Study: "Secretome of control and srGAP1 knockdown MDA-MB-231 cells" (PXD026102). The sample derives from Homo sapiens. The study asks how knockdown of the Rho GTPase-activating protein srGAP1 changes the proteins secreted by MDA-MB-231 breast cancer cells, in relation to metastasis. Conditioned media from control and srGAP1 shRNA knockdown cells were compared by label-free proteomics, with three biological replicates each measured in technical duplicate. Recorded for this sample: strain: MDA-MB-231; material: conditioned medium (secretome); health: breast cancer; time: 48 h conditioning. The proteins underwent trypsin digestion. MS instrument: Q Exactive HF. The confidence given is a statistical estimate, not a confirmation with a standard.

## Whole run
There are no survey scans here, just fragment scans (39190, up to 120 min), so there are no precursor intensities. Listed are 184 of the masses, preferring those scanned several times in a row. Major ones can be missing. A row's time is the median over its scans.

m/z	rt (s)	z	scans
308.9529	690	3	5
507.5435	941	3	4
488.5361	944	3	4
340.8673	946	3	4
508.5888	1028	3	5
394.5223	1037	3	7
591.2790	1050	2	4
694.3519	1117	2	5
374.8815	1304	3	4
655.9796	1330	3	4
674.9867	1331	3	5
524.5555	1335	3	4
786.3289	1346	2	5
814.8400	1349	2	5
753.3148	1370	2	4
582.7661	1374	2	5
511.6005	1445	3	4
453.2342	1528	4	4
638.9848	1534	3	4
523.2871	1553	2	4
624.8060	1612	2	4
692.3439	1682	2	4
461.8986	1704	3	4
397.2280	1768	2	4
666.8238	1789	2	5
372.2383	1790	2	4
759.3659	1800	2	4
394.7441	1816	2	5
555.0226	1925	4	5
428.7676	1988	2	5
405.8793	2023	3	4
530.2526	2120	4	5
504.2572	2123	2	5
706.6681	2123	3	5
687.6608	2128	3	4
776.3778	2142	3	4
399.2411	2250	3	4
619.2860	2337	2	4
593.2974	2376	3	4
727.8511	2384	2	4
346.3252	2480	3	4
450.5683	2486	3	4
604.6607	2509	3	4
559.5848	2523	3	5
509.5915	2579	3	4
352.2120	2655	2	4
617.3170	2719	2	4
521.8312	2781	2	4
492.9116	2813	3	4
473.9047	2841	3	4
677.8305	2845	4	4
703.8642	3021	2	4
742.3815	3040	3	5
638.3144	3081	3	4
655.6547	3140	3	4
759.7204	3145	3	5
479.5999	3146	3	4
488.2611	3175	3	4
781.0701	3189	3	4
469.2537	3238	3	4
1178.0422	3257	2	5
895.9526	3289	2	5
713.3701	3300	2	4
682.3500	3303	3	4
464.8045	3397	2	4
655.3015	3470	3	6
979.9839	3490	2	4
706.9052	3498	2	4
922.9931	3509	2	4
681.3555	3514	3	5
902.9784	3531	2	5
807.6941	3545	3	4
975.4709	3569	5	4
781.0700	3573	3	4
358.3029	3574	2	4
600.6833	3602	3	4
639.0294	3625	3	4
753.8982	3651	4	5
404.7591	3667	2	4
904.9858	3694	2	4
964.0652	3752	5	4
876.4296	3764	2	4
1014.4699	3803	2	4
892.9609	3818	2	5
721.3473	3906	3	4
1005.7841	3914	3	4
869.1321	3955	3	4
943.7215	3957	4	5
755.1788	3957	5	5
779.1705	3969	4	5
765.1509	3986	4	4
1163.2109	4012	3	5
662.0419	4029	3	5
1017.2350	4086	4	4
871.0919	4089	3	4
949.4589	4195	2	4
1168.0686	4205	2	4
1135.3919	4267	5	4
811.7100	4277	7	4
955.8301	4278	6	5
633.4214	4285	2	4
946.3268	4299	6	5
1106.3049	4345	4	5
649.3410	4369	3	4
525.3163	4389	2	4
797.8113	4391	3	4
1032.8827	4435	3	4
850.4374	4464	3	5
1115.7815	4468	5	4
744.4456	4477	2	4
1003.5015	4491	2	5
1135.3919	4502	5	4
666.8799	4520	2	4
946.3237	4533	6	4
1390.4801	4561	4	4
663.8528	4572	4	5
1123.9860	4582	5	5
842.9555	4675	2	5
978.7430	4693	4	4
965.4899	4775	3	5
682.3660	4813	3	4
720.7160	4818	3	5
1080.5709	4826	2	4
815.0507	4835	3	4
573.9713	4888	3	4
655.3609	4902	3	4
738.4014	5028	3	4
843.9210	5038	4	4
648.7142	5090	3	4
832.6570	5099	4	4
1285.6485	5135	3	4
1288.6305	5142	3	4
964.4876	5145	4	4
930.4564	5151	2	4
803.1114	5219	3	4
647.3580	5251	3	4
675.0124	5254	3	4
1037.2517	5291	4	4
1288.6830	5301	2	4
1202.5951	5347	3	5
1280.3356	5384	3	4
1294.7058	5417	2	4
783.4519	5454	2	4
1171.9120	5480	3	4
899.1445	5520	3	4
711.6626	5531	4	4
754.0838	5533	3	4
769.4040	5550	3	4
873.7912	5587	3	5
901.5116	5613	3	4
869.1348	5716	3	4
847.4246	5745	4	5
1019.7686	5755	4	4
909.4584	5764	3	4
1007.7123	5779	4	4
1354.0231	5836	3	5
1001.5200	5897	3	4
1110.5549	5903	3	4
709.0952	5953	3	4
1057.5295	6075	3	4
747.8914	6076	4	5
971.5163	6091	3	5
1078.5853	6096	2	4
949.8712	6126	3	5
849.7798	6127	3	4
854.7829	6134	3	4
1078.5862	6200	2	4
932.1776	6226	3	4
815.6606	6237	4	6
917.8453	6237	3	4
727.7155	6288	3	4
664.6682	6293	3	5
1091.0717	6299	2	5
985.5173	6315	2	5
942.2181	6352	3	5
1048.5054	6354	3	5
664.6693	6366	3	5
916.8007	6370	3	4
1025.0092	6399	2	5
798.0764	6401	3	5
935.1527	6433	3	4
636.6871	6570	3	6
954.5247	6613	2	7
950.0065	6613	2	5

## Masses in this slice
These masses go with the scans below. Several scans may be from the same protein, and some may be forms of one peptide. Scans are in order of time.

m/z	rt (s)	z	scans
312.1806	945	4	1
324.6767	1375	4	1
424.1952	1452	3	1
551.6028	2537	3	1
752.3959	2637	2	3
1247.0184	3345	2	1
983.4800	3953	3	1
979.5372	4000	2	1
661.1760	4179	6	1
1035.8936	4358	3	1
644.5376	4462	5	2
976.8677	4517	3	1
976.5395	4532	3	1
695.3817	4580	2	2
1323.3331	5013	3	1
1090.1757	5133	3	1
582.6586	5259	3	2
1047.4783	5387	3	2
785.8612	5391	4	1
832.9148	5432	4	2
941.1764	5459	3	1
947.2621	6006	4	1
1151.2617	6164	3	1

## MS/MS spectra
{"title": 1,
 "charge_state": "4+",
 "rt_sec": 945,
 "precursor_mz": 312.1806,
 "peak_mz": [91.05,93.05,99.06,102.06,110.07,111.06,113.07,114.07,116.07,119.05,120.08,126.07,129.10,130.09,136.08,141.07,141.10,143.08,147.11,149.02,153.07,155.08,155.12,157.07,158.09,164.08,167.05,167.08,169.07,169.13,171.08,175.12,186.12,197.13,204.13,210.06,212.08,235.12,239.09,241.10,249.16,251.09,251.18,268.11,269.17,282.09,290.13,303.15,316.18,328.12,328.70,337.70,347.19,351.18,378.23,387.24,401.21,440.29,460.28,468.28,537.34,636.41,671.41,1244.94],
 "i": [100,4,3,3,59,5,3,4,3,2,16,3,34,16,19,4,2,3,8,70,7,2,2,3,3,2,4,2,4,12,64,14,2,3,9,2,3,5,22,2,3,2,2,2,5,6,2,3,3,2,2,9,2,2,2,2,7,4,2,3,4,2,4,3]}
Possible peptides: unidentified

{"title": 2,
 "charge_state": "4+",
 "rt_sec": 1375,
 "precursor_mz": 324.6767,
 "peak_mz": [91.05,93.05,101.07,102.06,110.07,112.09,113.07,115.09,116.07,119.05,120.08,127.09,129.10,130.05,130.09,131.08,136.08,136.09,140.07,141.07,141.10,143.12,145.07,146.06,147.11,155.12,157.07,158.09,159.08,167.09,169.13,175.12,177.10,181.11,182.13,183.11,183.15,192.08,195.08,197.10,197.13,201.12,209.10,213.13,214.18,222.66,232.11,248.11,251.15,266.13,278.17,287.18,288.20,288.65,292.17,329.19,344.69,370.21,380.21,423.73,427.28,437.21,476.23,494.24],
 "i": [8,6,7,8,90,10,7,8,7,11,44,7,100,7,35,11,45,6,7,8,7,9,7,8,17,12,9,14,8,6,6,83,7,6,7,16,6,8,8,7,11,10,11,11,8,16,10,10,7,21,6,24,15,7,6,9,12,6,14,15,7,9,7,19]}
Possible peptides:
#1 GAHLASADELRR | 0.99
From: Sushi domain-containing protein 5 (SUSD5, O60279)
Peaks accounted for: imm(H) 110.07; y1 175.12; y4++ 287.18; b3 266.13; y3++ 222.66; y7++ 423.73; y1-NH3 158.09; y6++ 380.21; y5++ 344.69; imm(R-NH3) 112.09; b3-H2O 248.11; imm(E) 102.06; y3-NH3 427.28; a2 101.07; y4-H2O++ 278.17

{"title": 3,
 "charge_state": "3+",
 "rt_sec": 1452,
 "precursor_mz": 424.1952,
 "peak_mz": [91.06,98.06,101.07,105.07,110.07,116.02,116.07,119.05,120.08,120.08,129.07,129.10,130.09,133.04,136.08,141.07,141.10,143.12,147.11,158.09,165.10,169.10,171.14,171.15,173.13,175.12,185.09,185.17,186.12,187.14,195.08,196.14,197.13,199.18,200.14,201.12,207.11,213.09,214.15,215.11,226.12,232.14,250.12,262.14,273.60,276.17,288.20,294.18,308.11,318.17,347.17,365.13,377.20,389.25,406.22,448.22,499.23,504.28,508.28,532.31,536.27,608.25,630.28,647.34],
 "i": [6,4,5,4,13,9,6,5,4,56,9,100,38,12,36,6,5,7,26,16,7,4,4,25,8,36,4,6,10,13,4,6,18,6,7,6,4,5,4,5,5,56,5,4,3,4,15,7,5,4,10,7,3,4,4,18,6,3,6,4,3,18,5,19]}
Possible peptides:
#1 AKFC(+57.02)GVC(+57.02)TDGR | 0.99
From: CCN family member 2 (CCN2, P29279)
Peaks accounted for: imm(F) 120.08; y2 232.14; y1 175.12; y5 608.25; y4 448.22; y1-NH3 158.09; imm(C(cam)) 133.04; y3 347.17; b3-H2O++ 165.10; b2 200.14; FC(+57.02)G internal 365.13; y2-NH3 215.11

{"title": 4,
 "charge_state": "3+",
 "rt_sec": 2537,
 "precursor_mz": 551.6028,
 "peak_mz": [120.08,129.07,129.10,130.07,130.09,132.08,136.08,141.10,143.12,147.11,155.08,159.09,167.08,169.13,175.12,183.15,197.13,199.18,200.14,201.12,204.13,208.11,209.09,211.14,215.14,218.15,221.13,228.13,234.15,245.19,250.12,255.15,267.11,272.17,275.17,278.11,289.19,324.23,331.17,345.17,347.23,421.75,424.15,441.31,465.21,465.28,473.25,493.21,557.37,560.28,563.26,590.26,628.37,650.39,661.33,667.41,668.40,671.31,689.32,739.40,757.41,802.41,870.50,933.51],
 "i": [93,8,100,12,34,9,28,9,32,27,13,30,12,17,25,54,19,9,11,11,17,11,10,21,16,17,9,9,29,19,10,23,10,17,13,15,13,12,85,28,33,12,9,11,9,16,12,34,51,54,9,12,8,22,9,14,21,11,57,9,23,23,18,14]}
Possible peptides:
#1 C(+57.02)KPGFFNLESSNPR | 0.90
From: Laminin subunit gamma-1 (LAMC1, P11047)
Peaks accounted for: imm(F) 120.08; y6 689.32; y5 560.28; y6++ 345.17; y1 175.12; y2-NH3 255.15; y7 802.41; y2 272.17; y4 473.25; y6-H2O 671.31; PGFFN internal 563.26
Likely co-fragmented peptide: KKELEEIVQPIISK, 3+, precursor 552.00. Ions: y1 147.11; y2 234.15; y3 347.23; y5 557.37; b5 628.37; b6 757.41; b7 870.50

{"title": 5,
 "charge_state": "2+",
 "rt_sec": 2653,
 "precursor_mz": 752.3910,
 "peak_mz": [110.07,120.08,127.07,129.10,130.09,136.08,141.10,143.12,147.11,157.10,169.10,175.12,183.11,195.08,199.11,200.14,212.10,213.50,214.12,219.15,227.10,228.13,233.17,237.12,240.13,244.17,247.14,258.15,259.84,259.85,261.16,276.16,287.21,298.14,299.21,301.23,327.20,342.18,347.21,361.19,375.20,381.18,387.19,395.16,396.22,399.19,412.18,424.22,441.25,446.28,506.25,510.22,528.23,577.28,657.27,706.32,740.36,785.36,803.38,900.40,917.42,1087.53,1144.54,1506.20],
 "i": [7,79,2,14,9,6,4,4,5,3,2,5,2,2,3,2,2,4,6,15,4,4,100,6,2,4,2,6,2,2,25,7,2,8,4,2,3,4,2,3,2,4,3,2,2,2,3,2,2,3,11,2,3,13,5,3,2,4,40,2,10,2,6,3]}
Possible peptides:
#1 IFVGGLNPEATEEK | 0.99
From: Isoform 2 of Heterogeneous nuclear ribonucleoprotein A/B (HNRNPAB, Q99729-2) (or a close relative)
Peaks accounted for: a2 233.17; imm(F) 120.08; y7 803.38; b2 261.16; FV-CO internal 219.15; y1-H2O 129.10; y5 577.28; y4 506.25; y8 917.42; y1-NH3 130.09; PEA internal 298.14; y2 276.16; y2-H2O 258.15; y11 1144.54; VGG internal 214.12; y1 147.11; PEATEE internal 657.27; PE internal 227.10; LN internal 228.13; GGLN internal 342.18; y7-H2O 785.36; PEATE internal 528.23; y3-H2O 387.19; VG internal 157.10; y6 706.32; NPEA internal 412.18; VGGL internal 327.20; PE-CO internal 199.11; FVGG internal 361.19; y10 1087.53; y8-NH3 900.40; PEAT internal 399.19; NP internal 212.10; FV internal 247.14; LN-CO internal 200.14

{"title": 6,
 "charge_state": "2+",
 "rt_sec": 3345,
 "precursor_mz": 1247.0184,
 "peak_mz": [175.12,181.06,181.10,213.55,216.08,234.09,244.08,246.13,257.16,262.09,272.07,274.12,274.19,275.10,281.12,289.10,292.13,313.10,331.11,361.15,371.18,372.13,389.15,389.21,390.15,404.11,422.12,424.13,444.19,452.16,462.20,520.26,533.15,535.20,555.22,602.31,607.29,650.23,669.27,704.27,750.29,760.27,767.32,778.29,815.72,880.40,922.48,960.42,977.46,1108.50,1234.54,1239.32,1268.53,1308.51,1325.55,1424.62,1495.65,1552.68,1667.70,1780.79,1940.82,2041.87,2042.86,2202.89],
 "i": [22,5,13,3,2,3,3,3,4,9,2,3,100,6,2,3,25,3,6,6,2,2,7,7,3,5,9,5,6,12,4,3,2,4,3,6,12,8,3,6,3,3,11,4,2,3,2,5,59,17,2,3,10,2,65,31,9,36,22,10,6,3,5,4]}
Possible peptides:
#1 YQC(+57.02)TC(+57.02)LDGAVGC(+57.02)MPLC(+57.02)SMDVR | 0.99
From: CCN family member 2 (CCN2, P29279)
Peaks accounted for: y2 274.19; y11 1325.55; y8 977.46; y14 1552.68; y12 1424.62; b2 292.13; y1 175.12; y15 1667.70; y9 1108.50; y5 607.29; b3 452.16; y6 767.32; y16 1780.79; y10 1268.53; y13 1495.65; C(+57.02)TC(+57.02) internal 422.12; C(+57.02)T internal 262.09; C(+57.02)LD internal 389.15; y3 389.21; y17 1940.82; PLC(+57.02)SMD internal 704.27; b2-NH3 275.10; LC(+57.02)S internal 361.15; C(+57.02)TC(+57.02)-H2O internal 404.11; y18 isotope 2042.86; y8-NH3 960.42; y2-NH3 257.16; b4-H2O 535.20; b2-H2O 274.12; y18 2041.87; QC(+57.02) internal 289.10; C(+57.02)T-H2O internal 244.08; QC(+57.02)T internal 390.15; y6-NH3 750.29; C(+57.02)T-CO internal 234.09; y7 880.40; y4 520.26; y11-NH3 1308.51; PLC(+57.02) internal 371.18; QC(+57.02)T-H2O internal 372.13

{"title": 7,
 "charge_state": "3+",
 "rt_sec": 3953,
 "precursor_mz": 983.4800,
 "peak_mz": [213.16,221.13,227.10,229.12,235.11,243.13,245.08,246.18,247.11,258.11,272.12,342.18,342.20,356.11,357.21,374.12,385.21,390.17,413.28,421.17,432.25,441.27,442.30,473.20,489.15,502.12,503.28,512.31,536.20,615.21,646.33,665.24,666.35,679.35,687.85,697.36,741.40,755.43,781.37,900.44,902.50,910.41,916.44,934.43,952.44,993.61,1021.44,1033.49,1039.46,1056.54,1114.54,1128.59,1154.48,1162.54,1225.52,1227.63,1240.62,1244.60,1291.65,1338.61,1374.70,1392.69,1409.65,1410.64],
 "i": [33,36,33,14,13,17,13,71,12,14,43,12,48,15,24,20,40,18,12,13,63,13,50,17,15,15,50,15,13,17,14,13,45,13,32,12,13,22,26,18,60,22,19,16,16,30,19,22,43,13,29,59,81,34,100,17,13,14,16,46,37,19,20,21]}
Possible peptides:
#1 VLEVAKDFPEYTFAIADEEDYAGEVK | 0.99
From: Protein disulfide-isomerase A4 (PDIA4, P13667)
Peaks accounted for: y11 1225.52; y10 1154.48; y2 246.18; y4 432.25; b8 902.50; b10 1128.59; y5 503.28; b3 342.20; y12 1338.61; y6 666.35; y9 1039.46; b12-H2O 1374.70; PE internal 227.10; b2 213.16; b12-H2O++ 687.85; y7 781.37; y3-H2O 357.21; y8 910.41; b7 755.43; y13 isotope 1410.64; DEE internal 374.12; y13 1409.65; y9-H2O 1021.44; PEY internal 390.17; LE internal 243.13; b11 1291.65; b5 512.31; DEE-H2O internal 356.11; DEED internal 489.15; EV internal 229.12; b11++ 646.33; AGE internal 258.11; DE internal 245.08; YAGE internal 421.17; YA internal 235.11; b4 441.27; a4 413.28

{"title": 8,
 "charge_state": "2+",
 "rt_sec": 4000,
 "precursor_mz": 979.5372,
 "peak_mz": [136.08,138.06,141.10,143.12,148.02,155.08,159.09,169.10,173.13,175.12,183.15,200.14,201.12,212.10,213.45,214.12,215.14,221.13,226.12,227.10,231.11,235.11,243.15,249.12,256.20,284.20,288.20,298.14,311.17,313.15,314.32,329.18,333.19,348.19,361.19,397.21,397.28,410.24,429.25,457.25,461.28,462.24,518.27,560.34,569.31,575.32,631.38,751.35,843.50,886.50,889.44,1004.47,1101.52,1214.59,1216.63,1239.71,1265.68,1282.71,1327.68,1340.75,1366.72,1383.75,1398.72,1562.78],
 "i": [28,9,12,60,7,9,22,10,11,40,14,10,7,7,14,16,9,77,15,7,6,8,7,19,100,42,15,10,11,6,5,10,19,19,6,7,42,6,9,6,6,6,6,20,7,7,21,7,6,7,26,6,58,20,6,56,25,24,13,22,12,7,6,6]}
Possible peptides:
#1 (+57.02)-LLIYAILPDGEVVGDSAR | 0.75
From: Alpha-2-macroglobulin (A2M, Q7SIH1, Bos taurus), a common contaminant, if the peptide is right
Peaks accounted for: a2 256.20; a1 143.12; y11 1101.52; b3 397.28; b2 284.20; y1 175.12; imm(Y) 136.08; y9 889.44; b5 631.38; y12 1214.59; b4 560.34; IYA internal 348.19; y3 333.19; y13 1327.68; YA internal 235.11; y10 1004.47; y14 1398.72; LIYA internal 461.28

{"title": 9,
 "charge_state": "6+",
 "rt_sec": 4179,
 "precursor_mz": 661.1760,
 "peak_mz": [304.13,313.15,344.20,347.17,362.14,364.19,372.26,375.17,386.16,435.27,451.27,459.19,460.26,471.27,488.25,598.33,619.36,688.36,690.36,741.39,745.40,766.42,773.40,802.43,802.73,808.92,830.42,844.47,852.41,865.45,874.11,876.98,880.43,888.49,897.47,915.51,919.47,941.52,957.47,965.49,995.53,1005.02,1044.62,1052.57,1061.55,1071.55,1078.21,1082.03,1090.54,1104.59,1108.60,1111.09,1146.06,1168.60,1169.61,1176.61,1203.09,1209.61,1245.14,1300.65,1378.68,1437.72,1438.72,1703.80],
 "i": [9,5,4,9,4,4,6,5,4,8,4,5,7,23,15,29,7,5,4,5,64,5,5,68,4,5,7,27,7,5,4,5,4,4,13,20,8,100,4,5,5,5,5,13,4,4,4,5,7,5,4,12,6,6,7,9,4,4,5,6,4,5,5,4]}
Possible peptides:
#1 AGTYLPQSYLIHEHMVITDRIENIDHLGFFIYR | 0.90
From: Integral membrane protein 2B (ITM2B, Q9Y287)
Peaks accounted for: y6 802.43; y5 745.40; y4 598.33; y7 915.51; b5-H2O 488.25; y8 1052.57; y18++ 1111.09; y19++ 1176.61; y20+++ 830.42; y21-H2O++ 1300.65; y20++ 1245.14; b4-H2O 375.17; y16++ 1005.02; PQS internal 313.15; MVI internal 344.20; SYL internal 364.19; y3 451.27; y17++ 1061.55

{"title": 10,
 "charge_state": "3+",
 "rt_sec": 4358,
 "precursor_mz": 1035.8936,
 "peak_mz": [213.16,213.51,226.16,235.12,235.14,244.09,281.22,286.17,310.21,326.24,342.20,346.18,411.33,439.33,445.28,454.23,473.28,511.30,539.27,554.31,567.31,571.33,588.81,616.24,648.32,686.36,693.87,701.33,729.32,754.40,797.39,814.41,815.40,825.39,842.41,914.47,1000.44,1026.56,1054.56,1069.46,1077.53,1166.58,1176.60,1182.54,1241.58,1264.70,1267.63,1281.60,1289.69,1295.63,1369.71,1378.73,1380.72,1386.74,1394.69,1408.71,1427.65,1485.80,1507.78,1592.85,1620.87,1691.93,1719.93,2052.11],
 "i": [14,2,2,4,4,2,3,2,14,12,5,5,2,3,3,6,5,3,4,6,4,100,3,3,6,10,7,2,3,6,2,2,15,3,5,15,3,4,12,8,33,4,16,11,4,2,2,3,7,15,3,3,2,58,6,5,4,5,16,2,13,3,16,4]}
Possible peptides:
#1 IVLLDESFHPLNELVPLVYVEDPKGNR | 0.99
From: Alpha-2-macroglobulin (A2M, Q7SIH1, Bos taurus), a common contaminant
Peaks accounted for: y5 571.33; y12 1386.74; y9 1077.53; y10 1176.60; b13 1507.78; b15 1719.93; y7 815.40; y8 914.47; LVP internal 310.21; b2 213.16; b14 1620.87; b3 326.24; b9 1054.56; y6 686.36; y12++ 693.87; y11 1289.69; y5-NH3 554.31; b13++ 754.40; PLNE internal 454.23; y3 346.18; LLD internal 342.20; y13 1485.80; PLVY internal 473.28; y18 2052.11; PLNEL internal 567.31; y9++ 539.27; y18++ 1026.56; HP internal 235.12; a15 1691.93; y12-NH3 1369.71; b12 1378.73; b4 439.33; y10++ 588.81; a4 411.33; y5++ 286.17; y7-H2O 797.39; PK internal 226.16; b11 1264.70; NE internal 244.09

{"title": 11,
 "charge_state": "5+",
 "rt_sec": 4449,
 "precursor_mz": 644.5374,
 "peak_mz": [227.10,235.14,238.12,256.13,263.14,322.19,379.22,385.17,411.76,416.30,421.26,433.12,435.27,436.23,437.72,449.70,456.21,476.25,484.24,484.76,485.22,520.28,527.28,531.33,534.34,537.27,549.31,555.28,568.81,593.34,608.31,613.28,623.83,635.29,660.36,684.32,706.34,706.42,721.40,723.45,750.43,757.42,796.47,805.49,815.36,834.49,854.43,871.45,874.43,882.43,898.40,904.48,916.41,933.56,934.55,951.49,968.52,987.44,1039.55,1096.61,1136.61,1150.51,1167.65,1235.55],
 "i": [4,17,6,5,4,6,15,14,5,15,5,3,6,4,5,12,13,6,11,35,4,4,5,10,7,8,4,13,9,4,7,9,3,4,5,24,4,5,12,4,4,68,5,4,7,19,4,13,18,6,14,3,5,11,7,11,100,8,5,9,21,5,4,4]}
Possible peptides:
#1 APSAEVEMTAYVILAHVTAQPAPNPEDLKR | 0.99
From: Alpha-2-macroglobulin (A2M, Q7SIH1, Bos taurus), a common contaminant
Peaks accounted for: y8 968.52; y6 757.42; y8++ 484.76; b7 684.32; y10 1136.61; YV-CO internal 235.14; y6++ 379.22; y3 416.30; b9-H2O 898.40; PSAE internal 385.17; y7 871.45; b6 555.28; b5 456.21; y8-NH3 951.49; PSAEV internal 484.24; y4 531.33; PSAEVE internal 613.28; y10++ 568.81; b6-H2O 537.27; b10 987.44; b8 815.36; ILAH internal 435.27; b3-H2O 238.12; y8-NH3++ 476.25; LAH internal 322.19; y9 1039.55; y5 660.36; b3 256.13; LAHV internal 421.26; a6 527.28; b11 1150.51; b9 916.41; y7-NH3 854.43; y7++ 436.23; y9++ 520.28; YV internal 263.14; PE internal 227.10; y11-H2O++ 623.83

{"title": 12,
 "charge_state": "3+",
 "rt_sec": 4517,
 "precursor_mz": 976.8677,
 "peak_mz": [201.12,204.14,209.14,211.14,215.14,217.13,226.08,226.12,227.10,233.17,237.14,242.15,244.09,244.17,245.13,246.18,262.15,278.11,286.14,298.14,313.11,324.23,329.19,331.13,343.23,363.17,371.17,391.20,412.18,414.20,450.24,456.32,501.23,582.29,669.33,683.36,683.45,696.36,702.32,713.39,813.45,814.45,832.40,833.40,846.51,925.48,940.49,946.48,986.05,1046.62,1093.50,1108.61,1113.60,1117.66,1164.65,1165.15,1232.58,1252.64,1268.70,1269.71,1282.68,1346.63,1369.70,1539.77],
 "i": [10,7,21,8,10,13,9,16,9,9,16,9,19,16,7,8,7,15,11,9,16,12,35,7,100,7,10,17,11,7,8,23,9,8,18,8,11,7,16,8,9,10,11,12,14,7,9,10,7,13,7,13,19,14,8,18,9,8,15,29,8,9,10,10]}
Possible peptides:
#1 AVDQSVLLMRPEAELSAATVYNLLPVK isolated at M+1 | 0.30
From: Alpha-2-macroglobulin (A2M, Q7SIH1, Bos taurus), a common contaminant, if the peptide is right
Peaks accounted for: y3 343.23; y4 456.32; b10 1113.60; y21++ isotope 1165.15; YNL internal 391.20; DQS-H2O internal 313.11; y7 846.51; y10 1117.66; y9 1046.62; LLP internal 324.23; y6 683.45; b3 286.14; b14 1539.77; b5 501.23; b9-NH3 940.49; PEA internal 298.14; y21++ 1164.65; b6-H2O 582.29; b7 713.39; y2 246.18; DQS internal 331.13; y18++ 986.05; b7-NH3 696.36; b4 414.20

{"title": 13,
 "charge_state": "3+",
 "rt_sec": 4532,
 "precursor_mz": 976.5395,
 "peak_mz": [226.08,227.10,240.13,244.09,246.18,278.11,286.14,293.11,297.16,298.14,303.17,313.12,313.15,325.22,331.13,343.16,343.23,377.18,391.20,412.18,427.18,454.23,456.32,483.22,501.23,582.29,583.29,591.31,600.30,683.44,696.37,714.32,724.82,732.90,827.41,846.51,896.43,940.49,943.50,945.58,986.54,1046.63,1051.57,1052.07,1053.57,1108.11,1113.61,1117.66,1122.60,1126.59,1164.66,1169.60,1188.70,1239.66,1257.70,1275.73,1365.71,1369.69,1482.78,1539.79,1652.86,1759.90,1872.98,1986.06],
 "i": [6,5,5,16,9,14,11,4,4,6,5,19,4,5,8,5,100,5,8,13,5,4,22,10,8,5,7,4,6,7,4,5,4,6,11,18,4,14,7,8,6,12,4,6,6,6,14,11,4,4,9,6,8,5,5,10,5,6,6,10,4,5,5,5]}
Possible peptides:
#1 AVDQSVLLMRPEAELSAATVYNLLPVK | 0.99
From: Alpha-2-macroglobulin (A2M, Q7SIH1, Bos taurus), a common contaminant
Peaks accounted for: y3 343.23; y4 456.32; DQS-H2O internal 313.12; y7 846.51; DQ internal 244.09; b10 1113.61; b9-NH3 940.49; YN internal 278.11; y9 1046.63; y10 1117.66; b3 286.14; b5-H2O 483.22; b14 1539.79; y12 1275.73; y21++ 1164.66; y2 246.18; y8 945.58; DQS internal 331.13; YNL internal 391.20; b5 501.23; y11 1188.70; y6 683.44; PEA internal 298.14; y19++ isotope 1052.07; b6 600.30; y20++ 1108.11; VDQ internal 343.16; y23++ 1257.70; PE internal 227.10; PEAE internal 427.18; y3-H2O 325.22; b6-H2O 582.29; VYN internal 377.18; b15 1652.86; y19++ 1051.57; b7-NH3 696.37

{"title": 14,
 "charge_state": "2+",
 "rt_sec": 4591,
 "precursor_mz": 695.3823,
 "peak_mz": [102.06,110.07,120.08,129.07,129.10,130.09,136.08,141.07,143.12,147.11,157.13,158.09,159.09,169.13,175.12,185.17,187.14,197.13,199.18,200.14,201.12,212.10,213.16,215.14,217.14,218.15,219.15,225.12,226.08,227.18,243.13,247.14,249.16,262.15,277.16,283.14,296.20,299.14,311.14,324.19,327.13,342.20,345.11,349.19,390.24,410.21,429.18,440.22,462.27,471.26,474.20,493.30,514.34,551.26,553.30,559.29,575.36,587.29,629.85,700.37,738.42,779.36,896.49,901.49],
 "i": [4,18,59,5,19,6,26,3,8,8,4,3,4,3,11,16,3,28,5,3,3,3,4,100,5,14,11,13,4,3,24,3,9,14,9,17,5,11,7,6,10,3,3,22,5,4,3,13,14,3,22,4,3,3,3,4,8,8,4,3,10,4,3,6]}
Possible peptides:
#1 ELVFYYLIMAK | 0.99
From: Alpha-2-macroglobulin (A2M, Q7SIH1, Bos taurus), a common contaminant
Peaks accounted for: a2 215.14; imm(F) 120.08; imm(Y) 136.08; b2 243.13; y3 349.19; FYY internal 474.20; y1-H2O 129.10; FY-CO internal 283.14; LV-CO internal 185.17; y4 462.27; y2 218.15; YYL internal 440.22; b2-H2O 225.12; YY-CO internal 299.14; VF-CO internal 219.15; YY internal 327.13; y6 738.42; YL-CO internal 249.16; YL internal 277.16; y1 147.11; FYYL internal 587.29; y5 575.36; FY internal 311.14; y1-NH3 130.09; y7 901.49; b3-H2O 324.19; YLI internal 390.24; LI-CO internal 199.18; LV internal 213.16; a1 102.06; VFY internal 410.21; b3 342.20; y2-NH3 201.12; LI internal 227.18; VF internal 247.14; y2-H2O 200.14; YYLI internal 553.30; b4-H2O 471.26

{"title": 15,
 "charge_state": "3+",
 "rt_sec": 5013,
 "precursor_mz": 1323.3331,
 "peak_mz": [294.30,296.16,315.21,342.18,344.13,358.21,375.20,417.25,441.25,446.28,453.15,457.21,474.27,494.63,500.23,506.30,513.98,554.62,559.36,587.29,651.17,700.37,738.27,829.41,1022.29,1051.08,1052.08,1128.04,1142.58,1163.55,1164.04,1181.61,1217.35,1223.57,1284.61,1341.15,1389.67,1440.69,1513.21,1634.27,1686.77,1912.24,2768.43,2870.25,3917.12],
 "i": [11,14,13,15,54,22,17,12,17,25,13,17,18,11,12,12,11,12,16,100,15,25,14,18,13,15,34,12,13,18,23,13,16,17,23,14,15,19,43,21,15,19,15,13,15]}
Possible peptides:
#1 IFVGGLNPEATEEKIREYFGEFGEIEAIELPMDPK | 0.60
From: Isoform 2 of Heterogeneous nuclear ribonucleoprotein A/B (HNRNPAB, Q99729-2) (or a close relative), if the peptide is right
Peaks accounted for: y5 587.29; PMD internal 344.13; a5 446.28; y6 700.37; y7 829.41; b5 474.27; LPMD internal 457.21; y6-NH3++ 342.18; y10 1142.58; b4 417.25

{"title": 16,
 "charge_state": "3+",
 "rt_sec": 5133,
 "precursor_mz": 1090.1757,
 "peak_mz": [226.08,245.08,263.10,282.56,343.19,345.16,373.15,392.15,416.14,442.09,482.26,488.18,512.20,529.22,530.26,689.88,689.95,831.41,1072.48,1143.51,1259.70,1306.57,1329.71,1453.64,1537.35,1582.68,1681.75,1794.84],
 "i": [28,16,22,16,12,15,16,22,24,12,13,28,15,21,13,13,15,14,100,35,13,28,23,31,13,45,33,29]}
Possible peptides:
#1 ENFDEVVNDADIILVEFYAPWC(+57.02)GHC(+57.02)KK | 0.90
From: Protein disulfide-isomerase A4 (PDIA4, P13667)
Peaks accounted for: y8 1072.48; y12 1582.68; y9 1143.51; y13 1681.75; y11 1453.64; y14 1794.84; b2-H2O 226.08; y10 1306.57; b4-H2O 488.18; FDE internal 392.15; FD internal 263.10; b3-H2O 373.15; DE internal 245.08

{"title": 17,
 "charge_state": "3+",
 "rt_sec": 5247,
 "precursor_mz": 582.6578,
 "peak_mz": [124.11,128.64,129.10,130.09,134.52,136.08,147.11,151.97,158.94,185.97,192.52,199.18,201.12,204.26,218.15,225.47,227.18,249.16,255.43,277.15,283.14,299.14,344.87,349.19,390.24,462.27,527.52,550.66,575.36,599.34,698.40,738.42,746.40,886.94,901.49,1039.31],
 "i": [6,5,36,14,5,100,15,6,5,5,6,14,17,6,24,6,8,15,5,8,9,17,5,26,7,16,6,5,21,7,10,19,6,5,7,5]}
Compared with scan 14, this peptide measures about 356.20 Da heavier. The peaks in common include that scan's y1, y2, y3, y4, y5, y6 and y7. Moved by the same mass: scan 14's b2 to 599.34 (b5 here), b3 to 698.40 (b6 here).
Possible peptides:
#1 DLKELVFYYLIMAK | 0.99
From: Alpha-2-macroglobulin (A2M, Q7SIH1, Bos taurus), a common contaminant
Peaks accounted for: imm(Y) 136.08; y1-H2O 129.10; y3 349.19; y2 218.15; y5 575.36; y6 738.42; a2 201.12; y4 462.27; YL-CO internal 249.16; y1 147.11; LI-CO internal 199.18; y1-NH3 130.09; b6 698.40; YL internal 277.15; LI internal 227.18; YLI internal 390.24; b5 599.34; y7 901.49

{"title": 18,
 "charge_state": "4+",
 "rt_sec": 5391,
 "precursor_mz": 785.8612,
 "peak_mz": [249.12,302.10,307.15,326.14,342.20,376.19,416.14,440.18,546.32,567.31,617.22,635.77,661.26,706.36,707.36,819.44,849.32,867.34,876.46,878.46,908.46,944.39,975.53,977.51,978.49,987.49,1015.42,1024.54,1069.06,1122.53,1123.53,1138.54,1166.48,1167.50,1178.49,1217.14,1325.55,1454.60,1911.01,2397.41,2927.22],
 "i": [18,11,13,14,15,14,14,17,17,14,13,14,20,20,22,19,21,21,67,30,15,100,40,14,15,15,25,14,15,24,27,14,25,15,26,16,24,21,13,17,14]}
Relative to scan 16, this peptide measures about 128.09 Da lighter. Moved by the same mass: that scan's y8 to 944.39 (y7 here), y9 to 1015.42 (y8 here), y10 to 1178.49 (y9 here), y11 to 1325.55 (y10 here), y12 to 1454.60 (y11 here).
Possible peptides:
#1 ENFDEVVNDADIILVEFYAPWC(+57.02)GHC(+57.02)K | 0.90
From: Protein disulfide-isomerase A4 (PDIA4, P13667)
Peaks accounted for: y7 944.39; y9 1178.49; y8 1015.42; y10 1325.55; y11 1454.60; y5 661.26; EFY internal 440.18; DII internal 342.20; NDAD internal 416.14; VEF internal 376.19; b5-H2O 617.22; y2 307.15; DAD internal 302.10

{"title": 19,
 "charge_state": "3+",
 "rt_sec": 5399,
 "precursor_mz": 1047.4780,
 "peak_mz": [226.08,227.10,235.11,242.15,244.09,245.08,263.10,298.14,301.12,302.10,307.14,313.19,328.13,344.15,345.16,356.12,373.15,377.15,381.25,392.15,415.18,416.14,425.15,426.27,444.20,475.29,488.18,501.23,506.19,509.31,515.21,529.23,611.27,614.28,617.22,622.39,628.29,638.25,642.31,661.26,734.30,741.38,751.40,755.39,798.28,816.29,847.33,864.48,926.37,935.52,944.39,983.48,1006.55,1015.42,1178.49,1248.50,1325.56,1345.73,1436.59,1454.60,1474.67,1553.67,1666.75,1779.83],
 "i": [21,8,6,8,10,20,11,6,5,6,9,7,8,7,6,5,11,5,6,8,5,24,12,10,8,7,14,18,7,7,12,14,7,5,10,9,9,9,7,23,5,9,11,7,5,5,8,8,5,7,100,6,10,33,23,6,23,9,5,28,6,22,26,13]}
Same neutral mass as scan 18, at another charge and at about the same time. The peaks in common include scan 18's y2, y5, y7, y8, y9, y10 and y11.
Possible peptides:
#1 ENFDEVVNDADIILVEFYAPWC(+57.02)GHC(+57.02)K | 0.99
From: Protein disulfide-isomerase A4 (PDIA4, P13667)
Peaks accounted for: y7 944.39; y8 1015.42; y11 1454.60; y13 1666.75; NDAD internal 416.14; y9 1178.49; y5 661.26; y10 1325.56; y12 1553.67; b2-H2O 226.08; DE internal 245.08; y4 501.23; b4-H2O 488.18; y14 1779.83; APWC(+57.02) internal 515.21; FD internal 263.10; b3-H2O 373.15; b2 244.09; b5-H2O 617.22; y2 307.14; PWC(+57.02)GH internal 638.25; y6 847.33; FDE internal 392.15; y3 444.20; b4 506.19; DEV internal 344.15; VVN internal 313.19; b11 1248.50; b13 1474.67; DAD internal 302.10; YA internal 235.11; b6 734.30; y11-H2O 1436.59; PWC(+57.02)GHC(+57.02) internal 798.28; DADI internal 415.18; NDA internal 301.12; NFD internal 377.15

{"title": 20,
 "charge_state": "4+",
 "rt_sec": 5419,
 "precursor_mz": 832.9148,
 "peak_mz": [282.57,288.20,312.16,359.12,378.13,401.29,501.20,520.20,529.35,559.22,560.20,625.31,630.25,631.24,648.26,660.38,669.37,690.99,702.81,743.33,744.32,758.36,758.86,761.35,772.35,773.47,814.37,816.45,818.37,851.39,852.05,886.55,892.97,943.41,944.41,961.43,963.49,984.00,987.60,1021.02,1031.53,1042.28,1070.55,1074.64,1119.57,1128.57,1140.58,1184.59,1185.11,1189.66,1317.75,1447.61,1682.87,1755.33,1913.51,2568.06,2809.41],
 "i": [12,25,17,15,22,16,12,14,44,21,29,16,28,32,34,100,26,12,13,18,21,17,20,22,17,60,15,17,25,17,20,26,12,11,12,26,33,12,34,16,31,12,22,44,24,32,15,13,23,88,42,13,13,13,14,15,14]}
Possible peptides:
#1 QAFDDAIAELDTLNEDSYKDSTLIMQLLR | 0.99
From: 14-3-3 protein eta (YWHAH, Q04917)
Peaks accounted for: y5 660.38; y10 1189.66; y6 773.47; y9 1074.64; y4 529.35; y11 1317.75; b6 648.26; y8 987.60; y16++ 963.49; b6-NH3 631.24; b5-NH3 560.20; b6-H2O 630.25; b9 961.43; y7 886.55; y2 288.20; y18++ 1070.55; FDD internal 378.13; b7 761.35; b7-NH3 744.32; b5-H2O 559.22; b7-H2O 743.33; y3 401.29; b8-H2O 814.37; NED internal 359.12; y14 1682.87; y20++ 1184.59; b9-NH3 944.41; b9-H2O 943.41

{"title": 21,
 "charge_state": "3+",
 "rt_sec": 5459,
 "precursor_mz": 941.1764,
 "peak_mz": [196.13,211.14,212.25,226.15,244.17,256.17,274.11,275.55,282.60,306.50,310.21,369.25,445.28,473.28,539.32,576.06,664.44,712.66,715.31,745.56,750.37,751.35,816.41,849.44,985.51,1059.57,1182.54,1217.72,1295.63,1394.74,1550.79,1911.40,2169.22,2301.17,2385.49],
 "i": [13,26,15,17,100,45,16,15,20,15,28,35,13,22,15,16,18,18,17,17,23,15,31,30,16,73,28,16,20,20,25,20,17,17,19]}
Possible peptides:
#1 (+43.01)-IVLLDESFHPLNELVPLVYVEDPK | 0.40
From: Alpha-2-macroglobulin (A2M, Q7SIH1, Bos taurus), a common contaminant, if the peptide is right
Peaks accounted for: y2 244.17; y9 1059.57; b2 256.17; b3 369.25; y7 849.44; LVP internal 310.21; b13 1550.79; y6 750.37; PLVY internal 473.28; y2-H2O 226.15

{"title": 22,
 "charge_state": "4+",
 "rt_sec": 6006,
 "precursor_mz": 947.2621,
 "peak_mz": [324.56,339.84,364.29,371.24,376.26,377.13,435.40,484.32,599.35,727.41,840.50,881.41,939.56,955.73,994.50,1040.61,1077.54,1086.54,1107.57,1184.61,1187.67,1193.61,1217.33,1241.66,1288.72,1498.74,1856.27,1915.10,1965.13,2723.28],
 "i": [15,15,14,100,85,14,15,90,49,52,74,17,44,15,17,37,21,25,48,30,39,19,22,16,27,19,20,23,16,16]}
Possible peptides:
#1 TEVSNNHVLIYLDKVTNETLTLTFTVLQDIPVR | 0.90
From: Alpha-2-macroglobulin (A2M, Q7SIH1, Bos taurus), a common contaminant
Peaks accounted for: y3 371.24; y4 484.32; y7 840.50; y6 727.41; y5 599.35; b10 1107.57; y8 939.56; y10 1187.67; y9 1040.61; b21-NH3++ 1184.61; y11 1288.72; b19-NH3++ 1077.54; b13 1498.74; b8 881.41; b9 994.50

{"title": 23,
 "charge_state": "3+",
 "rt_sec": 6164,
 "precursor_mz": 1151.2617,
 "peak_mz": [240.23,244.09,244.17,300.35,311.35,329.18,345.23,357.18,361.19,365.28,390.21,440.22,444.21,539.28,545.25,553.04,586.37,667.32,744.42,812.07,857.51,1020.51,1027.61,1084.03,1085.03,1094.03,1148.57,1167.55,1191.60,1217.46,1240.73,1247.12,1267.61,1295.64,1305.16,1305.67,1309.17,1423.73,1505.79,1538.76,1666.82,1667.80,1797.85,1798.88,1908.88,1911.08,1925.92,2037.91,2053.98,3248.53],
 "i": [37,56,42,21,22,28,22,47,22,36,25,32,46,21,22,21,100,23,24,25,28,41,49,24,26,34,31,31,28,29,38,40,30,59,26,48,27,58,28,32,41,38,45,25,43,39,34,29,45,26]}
Possible peptides:
#1 TVQDLTSVVQTLLQQMQDKFQTMSDQIIGR | 0.90
From: Heat shock factor-binding protein 1 (HSBP1, O75506)
Peaks accounted for: y5 586.37; y11 1295.64; y12 1423.73; QDL internal 357.18; b4 444.21; y17 2053.98; y15 1797.85; y16-NH3 1908.88; y9 1020.51; y14 1666.82; y16 1925.92; y13 1538.76; y10 1148.57; b3 329.18; y18++ 1084.03; y3 345.23; b5-H2O 539.28

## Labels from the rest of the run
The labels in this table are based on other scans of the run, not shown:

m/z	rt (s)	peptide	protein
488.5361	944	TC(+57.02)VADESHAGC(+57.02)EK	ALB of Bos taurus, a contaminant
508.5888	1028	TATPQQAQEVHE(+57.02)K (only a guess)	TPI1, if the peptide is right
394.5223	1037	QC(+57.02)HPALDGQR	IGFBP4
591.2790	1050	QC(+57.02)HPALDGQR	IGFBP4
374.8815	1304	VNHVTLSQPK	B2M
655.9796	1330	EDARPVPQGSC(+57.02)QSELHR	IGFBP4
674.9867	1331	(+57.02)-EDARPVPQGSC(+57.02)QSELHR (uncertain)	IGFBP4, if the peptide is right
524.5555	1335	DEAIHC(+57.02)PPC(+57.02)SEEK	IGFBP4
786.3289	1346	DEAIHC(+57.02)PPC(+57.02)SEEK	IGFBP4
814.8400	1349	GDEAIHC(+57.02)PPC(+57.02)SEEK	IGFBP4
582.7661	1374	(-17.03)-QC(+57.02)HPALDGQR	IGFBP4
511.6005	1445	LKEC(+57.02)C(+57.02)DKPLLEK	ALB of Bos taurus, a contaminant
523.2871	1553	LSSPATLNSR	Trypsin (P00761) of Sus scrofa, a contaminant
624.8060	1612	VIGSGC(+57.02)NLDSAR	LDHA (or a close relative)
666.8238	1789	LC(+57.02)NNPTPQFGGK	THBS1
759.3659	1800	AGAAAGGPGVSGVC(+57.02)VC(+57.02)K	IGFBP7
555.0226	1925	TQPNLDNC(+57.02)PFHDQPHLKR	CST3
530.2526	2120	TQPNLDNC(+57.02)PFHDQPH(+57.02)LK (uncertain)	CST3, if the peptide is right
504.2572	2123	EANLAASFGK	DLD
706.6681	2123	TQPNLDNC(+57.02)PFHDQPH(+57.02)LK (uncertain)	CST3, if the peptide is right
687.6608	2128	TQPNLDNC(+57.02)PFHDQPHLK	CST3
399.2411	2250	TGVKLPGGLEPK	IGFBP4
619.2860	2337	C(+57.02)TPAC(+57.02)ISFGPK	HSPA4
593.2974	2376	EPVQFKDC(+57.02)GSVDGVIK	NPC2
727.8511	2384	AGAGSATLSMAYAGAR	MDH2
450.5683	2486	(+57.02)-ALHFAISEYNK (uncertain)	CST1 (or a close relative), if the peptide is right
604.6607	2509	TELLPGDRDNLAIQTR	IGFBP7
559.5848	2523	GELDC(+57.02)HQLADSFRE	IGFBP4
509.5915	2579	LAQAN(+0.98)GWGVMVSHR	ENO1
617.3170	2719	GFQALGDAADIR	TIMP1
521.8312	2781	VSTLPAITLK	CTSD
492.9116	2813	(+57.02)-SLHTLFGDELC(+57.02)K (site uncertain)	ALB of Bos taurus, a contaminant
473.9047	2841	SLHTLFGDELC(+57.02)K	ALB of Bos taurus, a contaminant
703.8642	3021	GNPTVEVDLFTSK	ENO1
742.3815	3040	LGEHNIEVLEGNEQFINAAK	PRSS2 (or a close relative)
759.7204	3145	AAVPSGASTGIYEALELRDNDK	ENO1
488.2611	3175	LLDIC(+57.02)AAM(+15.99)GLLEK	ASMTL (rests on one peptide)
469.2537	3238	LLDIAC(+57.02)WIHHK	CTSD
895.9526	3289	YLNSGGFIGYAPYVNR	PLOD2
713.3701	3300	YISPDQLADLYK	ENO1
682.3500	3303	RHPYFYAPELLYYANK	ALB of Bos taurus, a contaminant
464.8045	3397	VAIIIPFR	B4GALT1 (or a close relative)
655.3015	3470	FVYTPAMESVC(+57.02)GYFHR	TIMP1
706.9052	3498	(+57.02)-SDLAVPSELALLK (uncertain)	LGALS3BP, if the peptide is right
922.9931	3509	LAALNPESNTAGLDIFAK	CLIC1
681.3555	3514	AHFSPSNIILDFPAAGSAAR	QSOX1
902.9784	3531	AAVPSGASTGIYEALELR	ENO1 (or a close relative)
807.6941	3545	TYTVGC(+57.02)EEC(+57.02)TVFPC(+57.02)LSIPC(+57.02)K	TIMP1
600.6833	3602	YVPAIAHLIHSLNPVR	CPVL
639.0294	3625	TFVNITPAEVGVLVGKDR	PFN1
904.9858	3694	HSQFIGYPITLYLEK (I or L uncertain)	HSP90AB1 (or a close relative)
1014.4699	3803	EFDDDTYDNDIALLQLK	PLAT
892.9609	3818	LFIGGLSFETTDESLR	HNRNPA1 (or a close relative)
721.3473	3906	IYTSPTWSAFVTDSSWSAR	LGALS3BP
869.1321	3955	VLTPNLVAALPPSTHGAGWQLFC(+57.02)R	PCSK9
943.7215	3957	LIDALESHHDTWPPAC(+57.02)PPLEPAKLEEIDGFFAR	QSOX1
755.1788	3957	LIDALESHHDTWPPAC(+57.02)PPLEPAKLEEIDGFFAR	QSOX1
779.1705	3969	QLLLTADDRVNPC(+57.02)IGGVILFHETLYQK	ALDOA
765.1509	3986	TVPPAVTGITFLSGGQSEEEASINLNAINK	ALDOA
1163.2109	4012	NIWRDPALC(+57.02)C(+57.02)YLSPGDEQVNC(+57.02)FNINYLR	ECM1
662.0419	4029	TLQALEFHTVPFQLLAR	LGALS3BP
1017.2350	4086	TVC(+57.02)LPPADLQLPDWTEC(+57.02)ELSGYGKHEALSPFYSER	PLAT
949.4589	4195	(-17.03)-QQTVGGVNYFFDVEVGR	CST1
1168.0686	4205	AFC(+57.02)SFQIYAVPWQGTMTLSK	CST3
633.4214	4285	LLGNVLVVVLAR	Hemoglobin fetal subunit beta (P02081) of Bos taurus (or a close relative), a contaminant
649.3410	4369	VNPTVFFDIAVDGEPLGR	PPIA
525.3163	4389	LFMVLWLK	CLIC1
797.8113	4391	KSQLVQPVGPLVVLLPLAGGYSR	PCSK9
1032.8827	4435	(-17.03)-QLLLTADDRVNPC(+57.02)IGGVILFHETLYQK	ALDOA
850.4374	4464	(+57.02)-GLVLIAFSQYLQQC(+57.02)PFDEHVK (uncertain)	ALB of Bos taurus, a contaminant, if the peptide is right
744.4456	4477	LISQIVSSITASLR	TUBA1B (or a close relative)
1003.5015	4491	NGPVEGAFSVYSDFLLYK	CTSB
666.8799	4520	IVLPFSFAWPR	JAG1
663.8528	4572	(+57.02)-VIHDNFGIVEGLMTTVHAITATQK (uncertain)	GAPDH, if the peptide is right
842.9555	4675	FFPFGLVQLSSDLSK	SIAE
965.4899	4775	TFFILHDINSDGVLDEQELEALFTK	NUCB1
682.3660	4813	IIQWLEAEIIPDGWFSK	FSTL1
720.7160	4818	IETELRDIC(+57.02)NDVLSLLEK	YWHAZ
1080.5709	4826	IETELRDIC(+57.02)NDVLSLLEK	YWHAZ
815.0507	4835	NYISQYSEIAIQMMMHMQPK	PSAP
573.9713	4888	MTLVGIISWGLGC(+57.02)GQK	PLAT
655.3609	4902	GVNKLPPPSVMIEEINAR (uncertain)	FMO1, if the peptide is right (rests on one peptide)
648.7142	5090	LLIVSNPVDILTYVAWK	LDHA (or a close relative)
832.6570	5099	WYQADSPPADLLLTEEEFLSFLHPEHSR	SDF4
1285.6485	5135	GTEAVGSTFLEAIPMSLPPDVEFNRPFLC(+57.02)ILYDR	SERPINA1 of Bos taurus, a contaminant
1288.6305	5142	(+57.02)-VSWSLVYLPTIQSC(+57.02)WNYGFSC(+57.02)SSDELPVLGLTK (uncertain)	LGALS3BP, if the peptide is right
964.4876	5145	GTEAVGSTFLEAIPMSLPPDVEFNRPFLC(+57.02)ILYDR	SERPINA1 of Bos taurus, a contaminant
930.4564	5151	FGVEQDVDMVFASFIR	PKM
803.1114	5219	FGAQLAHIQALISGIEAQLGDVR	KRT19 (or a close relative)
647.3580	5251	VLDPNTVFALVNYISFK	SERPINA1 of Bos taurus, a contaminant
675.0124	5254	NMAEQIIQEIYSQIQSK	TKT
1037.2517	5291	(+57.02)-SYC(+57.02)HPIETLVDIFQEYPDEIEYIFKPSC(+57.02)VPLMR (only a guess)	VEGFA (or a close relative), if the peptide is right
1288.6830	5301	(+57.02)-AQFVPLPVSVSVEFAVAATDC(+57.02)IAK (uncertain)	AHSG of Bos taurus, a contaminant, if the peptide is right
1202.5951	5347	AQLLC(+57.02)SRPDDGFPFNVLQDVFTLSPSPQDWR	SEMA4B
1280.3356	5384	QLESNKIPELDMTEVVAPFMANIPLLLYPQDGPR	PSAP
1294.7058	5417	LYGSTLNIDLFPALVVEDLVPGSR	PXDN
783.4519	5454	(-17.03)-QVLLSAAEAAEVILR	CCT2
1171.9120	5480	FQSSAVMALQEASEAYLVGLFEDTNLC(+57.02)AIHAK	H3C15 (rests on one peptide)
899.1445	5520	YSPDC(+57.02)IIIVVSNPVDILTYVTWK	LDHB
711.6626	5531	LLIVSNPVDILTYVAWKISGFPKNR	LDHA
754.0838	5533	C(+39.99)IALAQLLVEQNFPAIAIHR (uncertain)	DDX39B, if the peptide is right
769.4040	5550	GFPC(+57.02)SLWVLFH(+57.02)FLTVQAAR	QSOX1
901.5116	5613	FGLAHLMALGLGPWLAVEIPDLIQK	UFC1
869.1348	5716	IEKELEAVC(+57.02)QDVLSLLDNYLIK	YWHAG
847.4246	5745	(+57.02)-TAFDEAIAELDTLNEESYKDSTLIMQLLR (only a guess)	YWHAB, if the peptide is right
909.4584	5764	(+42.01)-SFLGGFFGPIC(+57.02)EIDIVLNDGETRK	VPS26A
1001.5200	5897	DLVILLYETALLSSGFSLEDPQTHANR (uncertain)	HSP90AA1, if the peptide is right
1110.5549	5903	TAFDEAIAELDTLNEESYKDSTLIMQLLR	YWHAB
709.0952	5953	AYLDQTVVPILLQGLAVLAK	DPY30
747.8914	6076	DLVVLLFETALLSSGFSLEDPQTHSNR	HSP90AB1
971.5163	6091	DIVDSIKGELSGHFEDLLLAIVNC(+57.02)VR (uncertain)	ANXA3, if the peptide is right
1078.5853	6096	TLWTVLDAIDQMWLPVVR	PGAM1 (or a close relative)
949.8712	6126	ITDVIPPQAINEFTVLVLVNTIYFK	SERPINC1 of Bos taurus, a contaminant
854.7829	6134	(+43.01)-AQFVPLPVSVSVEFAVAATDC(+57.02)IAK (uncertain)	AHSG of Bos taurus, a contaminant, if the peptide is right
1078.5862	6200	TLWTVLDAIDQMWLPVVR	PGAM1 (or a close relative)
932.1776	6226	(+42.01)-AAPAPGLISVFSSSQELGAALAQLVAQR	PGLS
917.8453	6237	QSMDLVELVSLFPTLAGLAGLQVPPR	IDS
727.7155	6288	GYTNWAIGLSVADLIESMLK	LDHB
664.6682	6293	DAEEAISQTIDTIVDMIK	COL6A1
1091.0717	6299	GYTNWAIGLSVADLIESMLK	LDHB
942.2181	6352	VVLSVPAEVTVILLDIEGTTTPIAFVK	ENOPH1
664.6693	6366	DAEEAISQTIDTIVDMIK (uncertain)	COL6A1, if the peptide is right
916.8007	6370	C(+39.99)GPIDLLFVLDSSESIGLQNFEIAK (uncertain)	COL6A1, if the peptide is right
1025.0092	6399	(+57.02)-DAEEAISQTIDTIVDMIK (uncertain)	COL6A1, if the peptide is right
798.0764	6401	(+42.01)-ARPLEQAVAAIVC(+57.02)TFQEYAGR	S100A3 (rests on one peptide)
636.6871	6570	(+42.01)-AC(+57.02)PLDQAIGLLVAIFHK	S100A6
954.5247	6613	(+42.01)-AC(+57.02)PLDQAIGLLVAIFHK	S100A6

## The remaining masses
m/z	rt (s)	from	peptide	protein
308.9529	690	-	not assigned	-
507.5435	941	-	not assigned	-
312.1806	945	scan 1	not assigned	-
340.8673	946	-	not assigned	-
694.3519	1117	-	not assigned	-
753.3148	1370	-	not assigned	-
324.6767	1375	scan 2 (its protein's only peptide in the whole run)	GAHLASADELRR	SUSD5 (rests on one peptide)
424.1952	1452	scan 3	AKFC(+57.02)GVC(+57.02)TDGR	CCN2
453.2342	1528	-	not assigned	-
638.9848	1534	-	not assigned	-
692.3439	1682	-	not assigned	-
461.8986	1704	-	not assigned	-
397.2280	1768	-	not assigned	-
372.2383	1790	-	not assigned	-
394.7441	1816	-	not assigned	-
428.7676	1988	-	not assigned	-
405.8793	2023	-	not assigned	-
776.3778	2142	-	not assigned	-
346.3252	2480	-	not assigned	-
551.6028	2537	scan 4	C(+57.02)KPGFFNLESSNPR	LAMC1
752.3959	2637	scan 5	IFVGGLNPEATEEK	HNRNPAB (or a close relative)
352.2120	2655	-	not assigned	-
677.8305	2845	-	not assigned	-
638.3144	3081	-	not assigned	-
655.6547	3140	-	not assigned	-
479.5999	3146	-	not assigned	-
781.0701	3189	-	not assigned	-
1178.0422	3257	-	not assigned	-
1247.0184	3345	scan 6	YQC(+57.02)TC(+57.02)LDGAVGC(+57.02)MPLC(+57.02)SMDVR	CCN2
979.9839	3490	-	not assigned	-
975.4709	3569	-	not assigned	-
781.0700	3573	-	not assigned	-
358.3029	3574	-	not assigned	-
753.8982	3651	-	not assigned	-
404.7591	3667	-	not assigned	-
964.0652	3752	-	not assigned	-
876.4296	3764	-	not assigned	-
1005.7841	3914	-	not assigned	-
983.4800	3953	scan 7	VLEVAKDFPEYTFAIADEEDYAGEVK	PDIA4
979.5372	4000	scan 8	(+57.02)-LLIYAILPDGEVVGDSAR (uncertain)	A2M of Bos taurus, a contaminant, if the peptide is right
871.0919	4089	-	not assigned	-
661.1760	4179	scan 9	AGTYLPQSYLIHEHMVITDRIENIDHLGFFIYR	ITM2B
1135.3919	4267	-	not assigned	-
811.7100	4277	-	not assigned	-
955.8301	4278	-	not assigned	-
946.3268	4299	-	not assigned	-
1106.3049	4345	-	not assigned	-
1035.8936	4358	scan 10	IVLLDESFHPLNELVPLVYVEDPKGNR	A2M of Bos taurus, a contaminant
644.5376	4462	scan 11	APSAEVEMTAYVILAHVTAQPAPNPEDLKR	A2M of Bos taurus, a contaminant
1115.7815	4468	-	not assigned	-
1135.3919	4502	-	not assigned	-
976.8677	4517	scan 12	AVDQSVLLMRPEAELSAATVYNLLPVK isolated at M+1 (only a guess)	A2M of Bos taurus, a contaminant, if the peptide is right
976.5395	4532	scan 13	AVDQSVLLMRPEAELSAATVYNLLPVK	A2M of Bos taurus, a contaminant
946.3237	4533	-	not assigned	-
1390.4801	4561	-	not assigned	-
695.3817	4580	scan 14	ELVFYYLIMAK	A2M of Bos taurus, a contaminant
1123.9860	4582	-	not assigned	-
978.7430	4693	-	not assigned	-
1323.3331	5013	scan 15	IFVGGLNPEATEEKIREYFGEFGEIEAIELPMDPK (uncertain)	HNRNPAB (or a close relative), if the peptide is right
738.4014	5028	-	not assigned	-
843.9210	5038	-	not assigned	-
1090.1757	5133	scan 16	ENFDEVVNDADIILVEFYAPWC(+57.02)GHC(+57.02)KK	PDIA4
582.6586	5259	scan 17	DLKELVFYYLIMAK	A2M of Bos taurus, a contaminant
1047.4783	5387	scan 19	ENFDEVVNDADIILVEFYAPWC(+57.02)GHC(+57.02)K	PDIA4
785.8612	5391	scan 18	ENFDEVVNDADIILVEFYAPWC(+57.02)GHC(+57.02)K	PDIA4
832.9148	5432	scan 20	QAFDDAIAELDTLNEDSYKDSTLIMQLLR	YWHAH
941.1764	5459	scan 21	(+43.01)-IVLLDESFHPLNELVPLVYVEDPK (only a guess)	A2M of Bos taurus, a contaminant, if the peptide is right
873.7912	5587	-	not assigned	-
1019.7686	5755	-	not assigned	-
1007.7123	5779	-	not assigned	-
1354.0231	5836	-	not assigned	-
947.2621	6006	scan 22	TEVSNNHVLIYLDKVTNETLTLTFTVLQDIPVR	A2M of Bos taurus, a contaminant
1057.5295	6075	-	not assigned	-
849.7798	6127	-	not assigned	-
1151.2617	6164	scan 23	TVQDLTSVVQTLLQQMQDKFQTMSDQIIGR	HSBP1
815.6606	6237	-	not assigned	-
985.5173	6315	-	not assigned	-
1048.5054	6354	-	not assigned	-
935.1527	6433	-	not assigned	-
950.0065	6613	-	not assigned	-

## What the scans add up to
- Scans 3 and 6: 2 peptides of CCN family member 2 (CCN2, P29279). These scans cover residues 122-142 and 281-291 of its 349 residues.
- Scans 7, 16, 18 and 19: 3 peptides of Protein disulfide-isomerase A4 (PDIA4, P13667). These scans cover residues 185-211 and 438-463 of its 645 residues.
- Scans 10, 11, 13, 14, 17 and 22: 6 peptides of Alpha-2-macroglobulin (A2M, Q7SIH1, Bos taurus), a common contaminant. These scans cover residues 148-174, 489-502, 599-625, 1238-1267 and 1444-1476 of its 1510 residues. Scans 8, 12 and 21 may belong here too.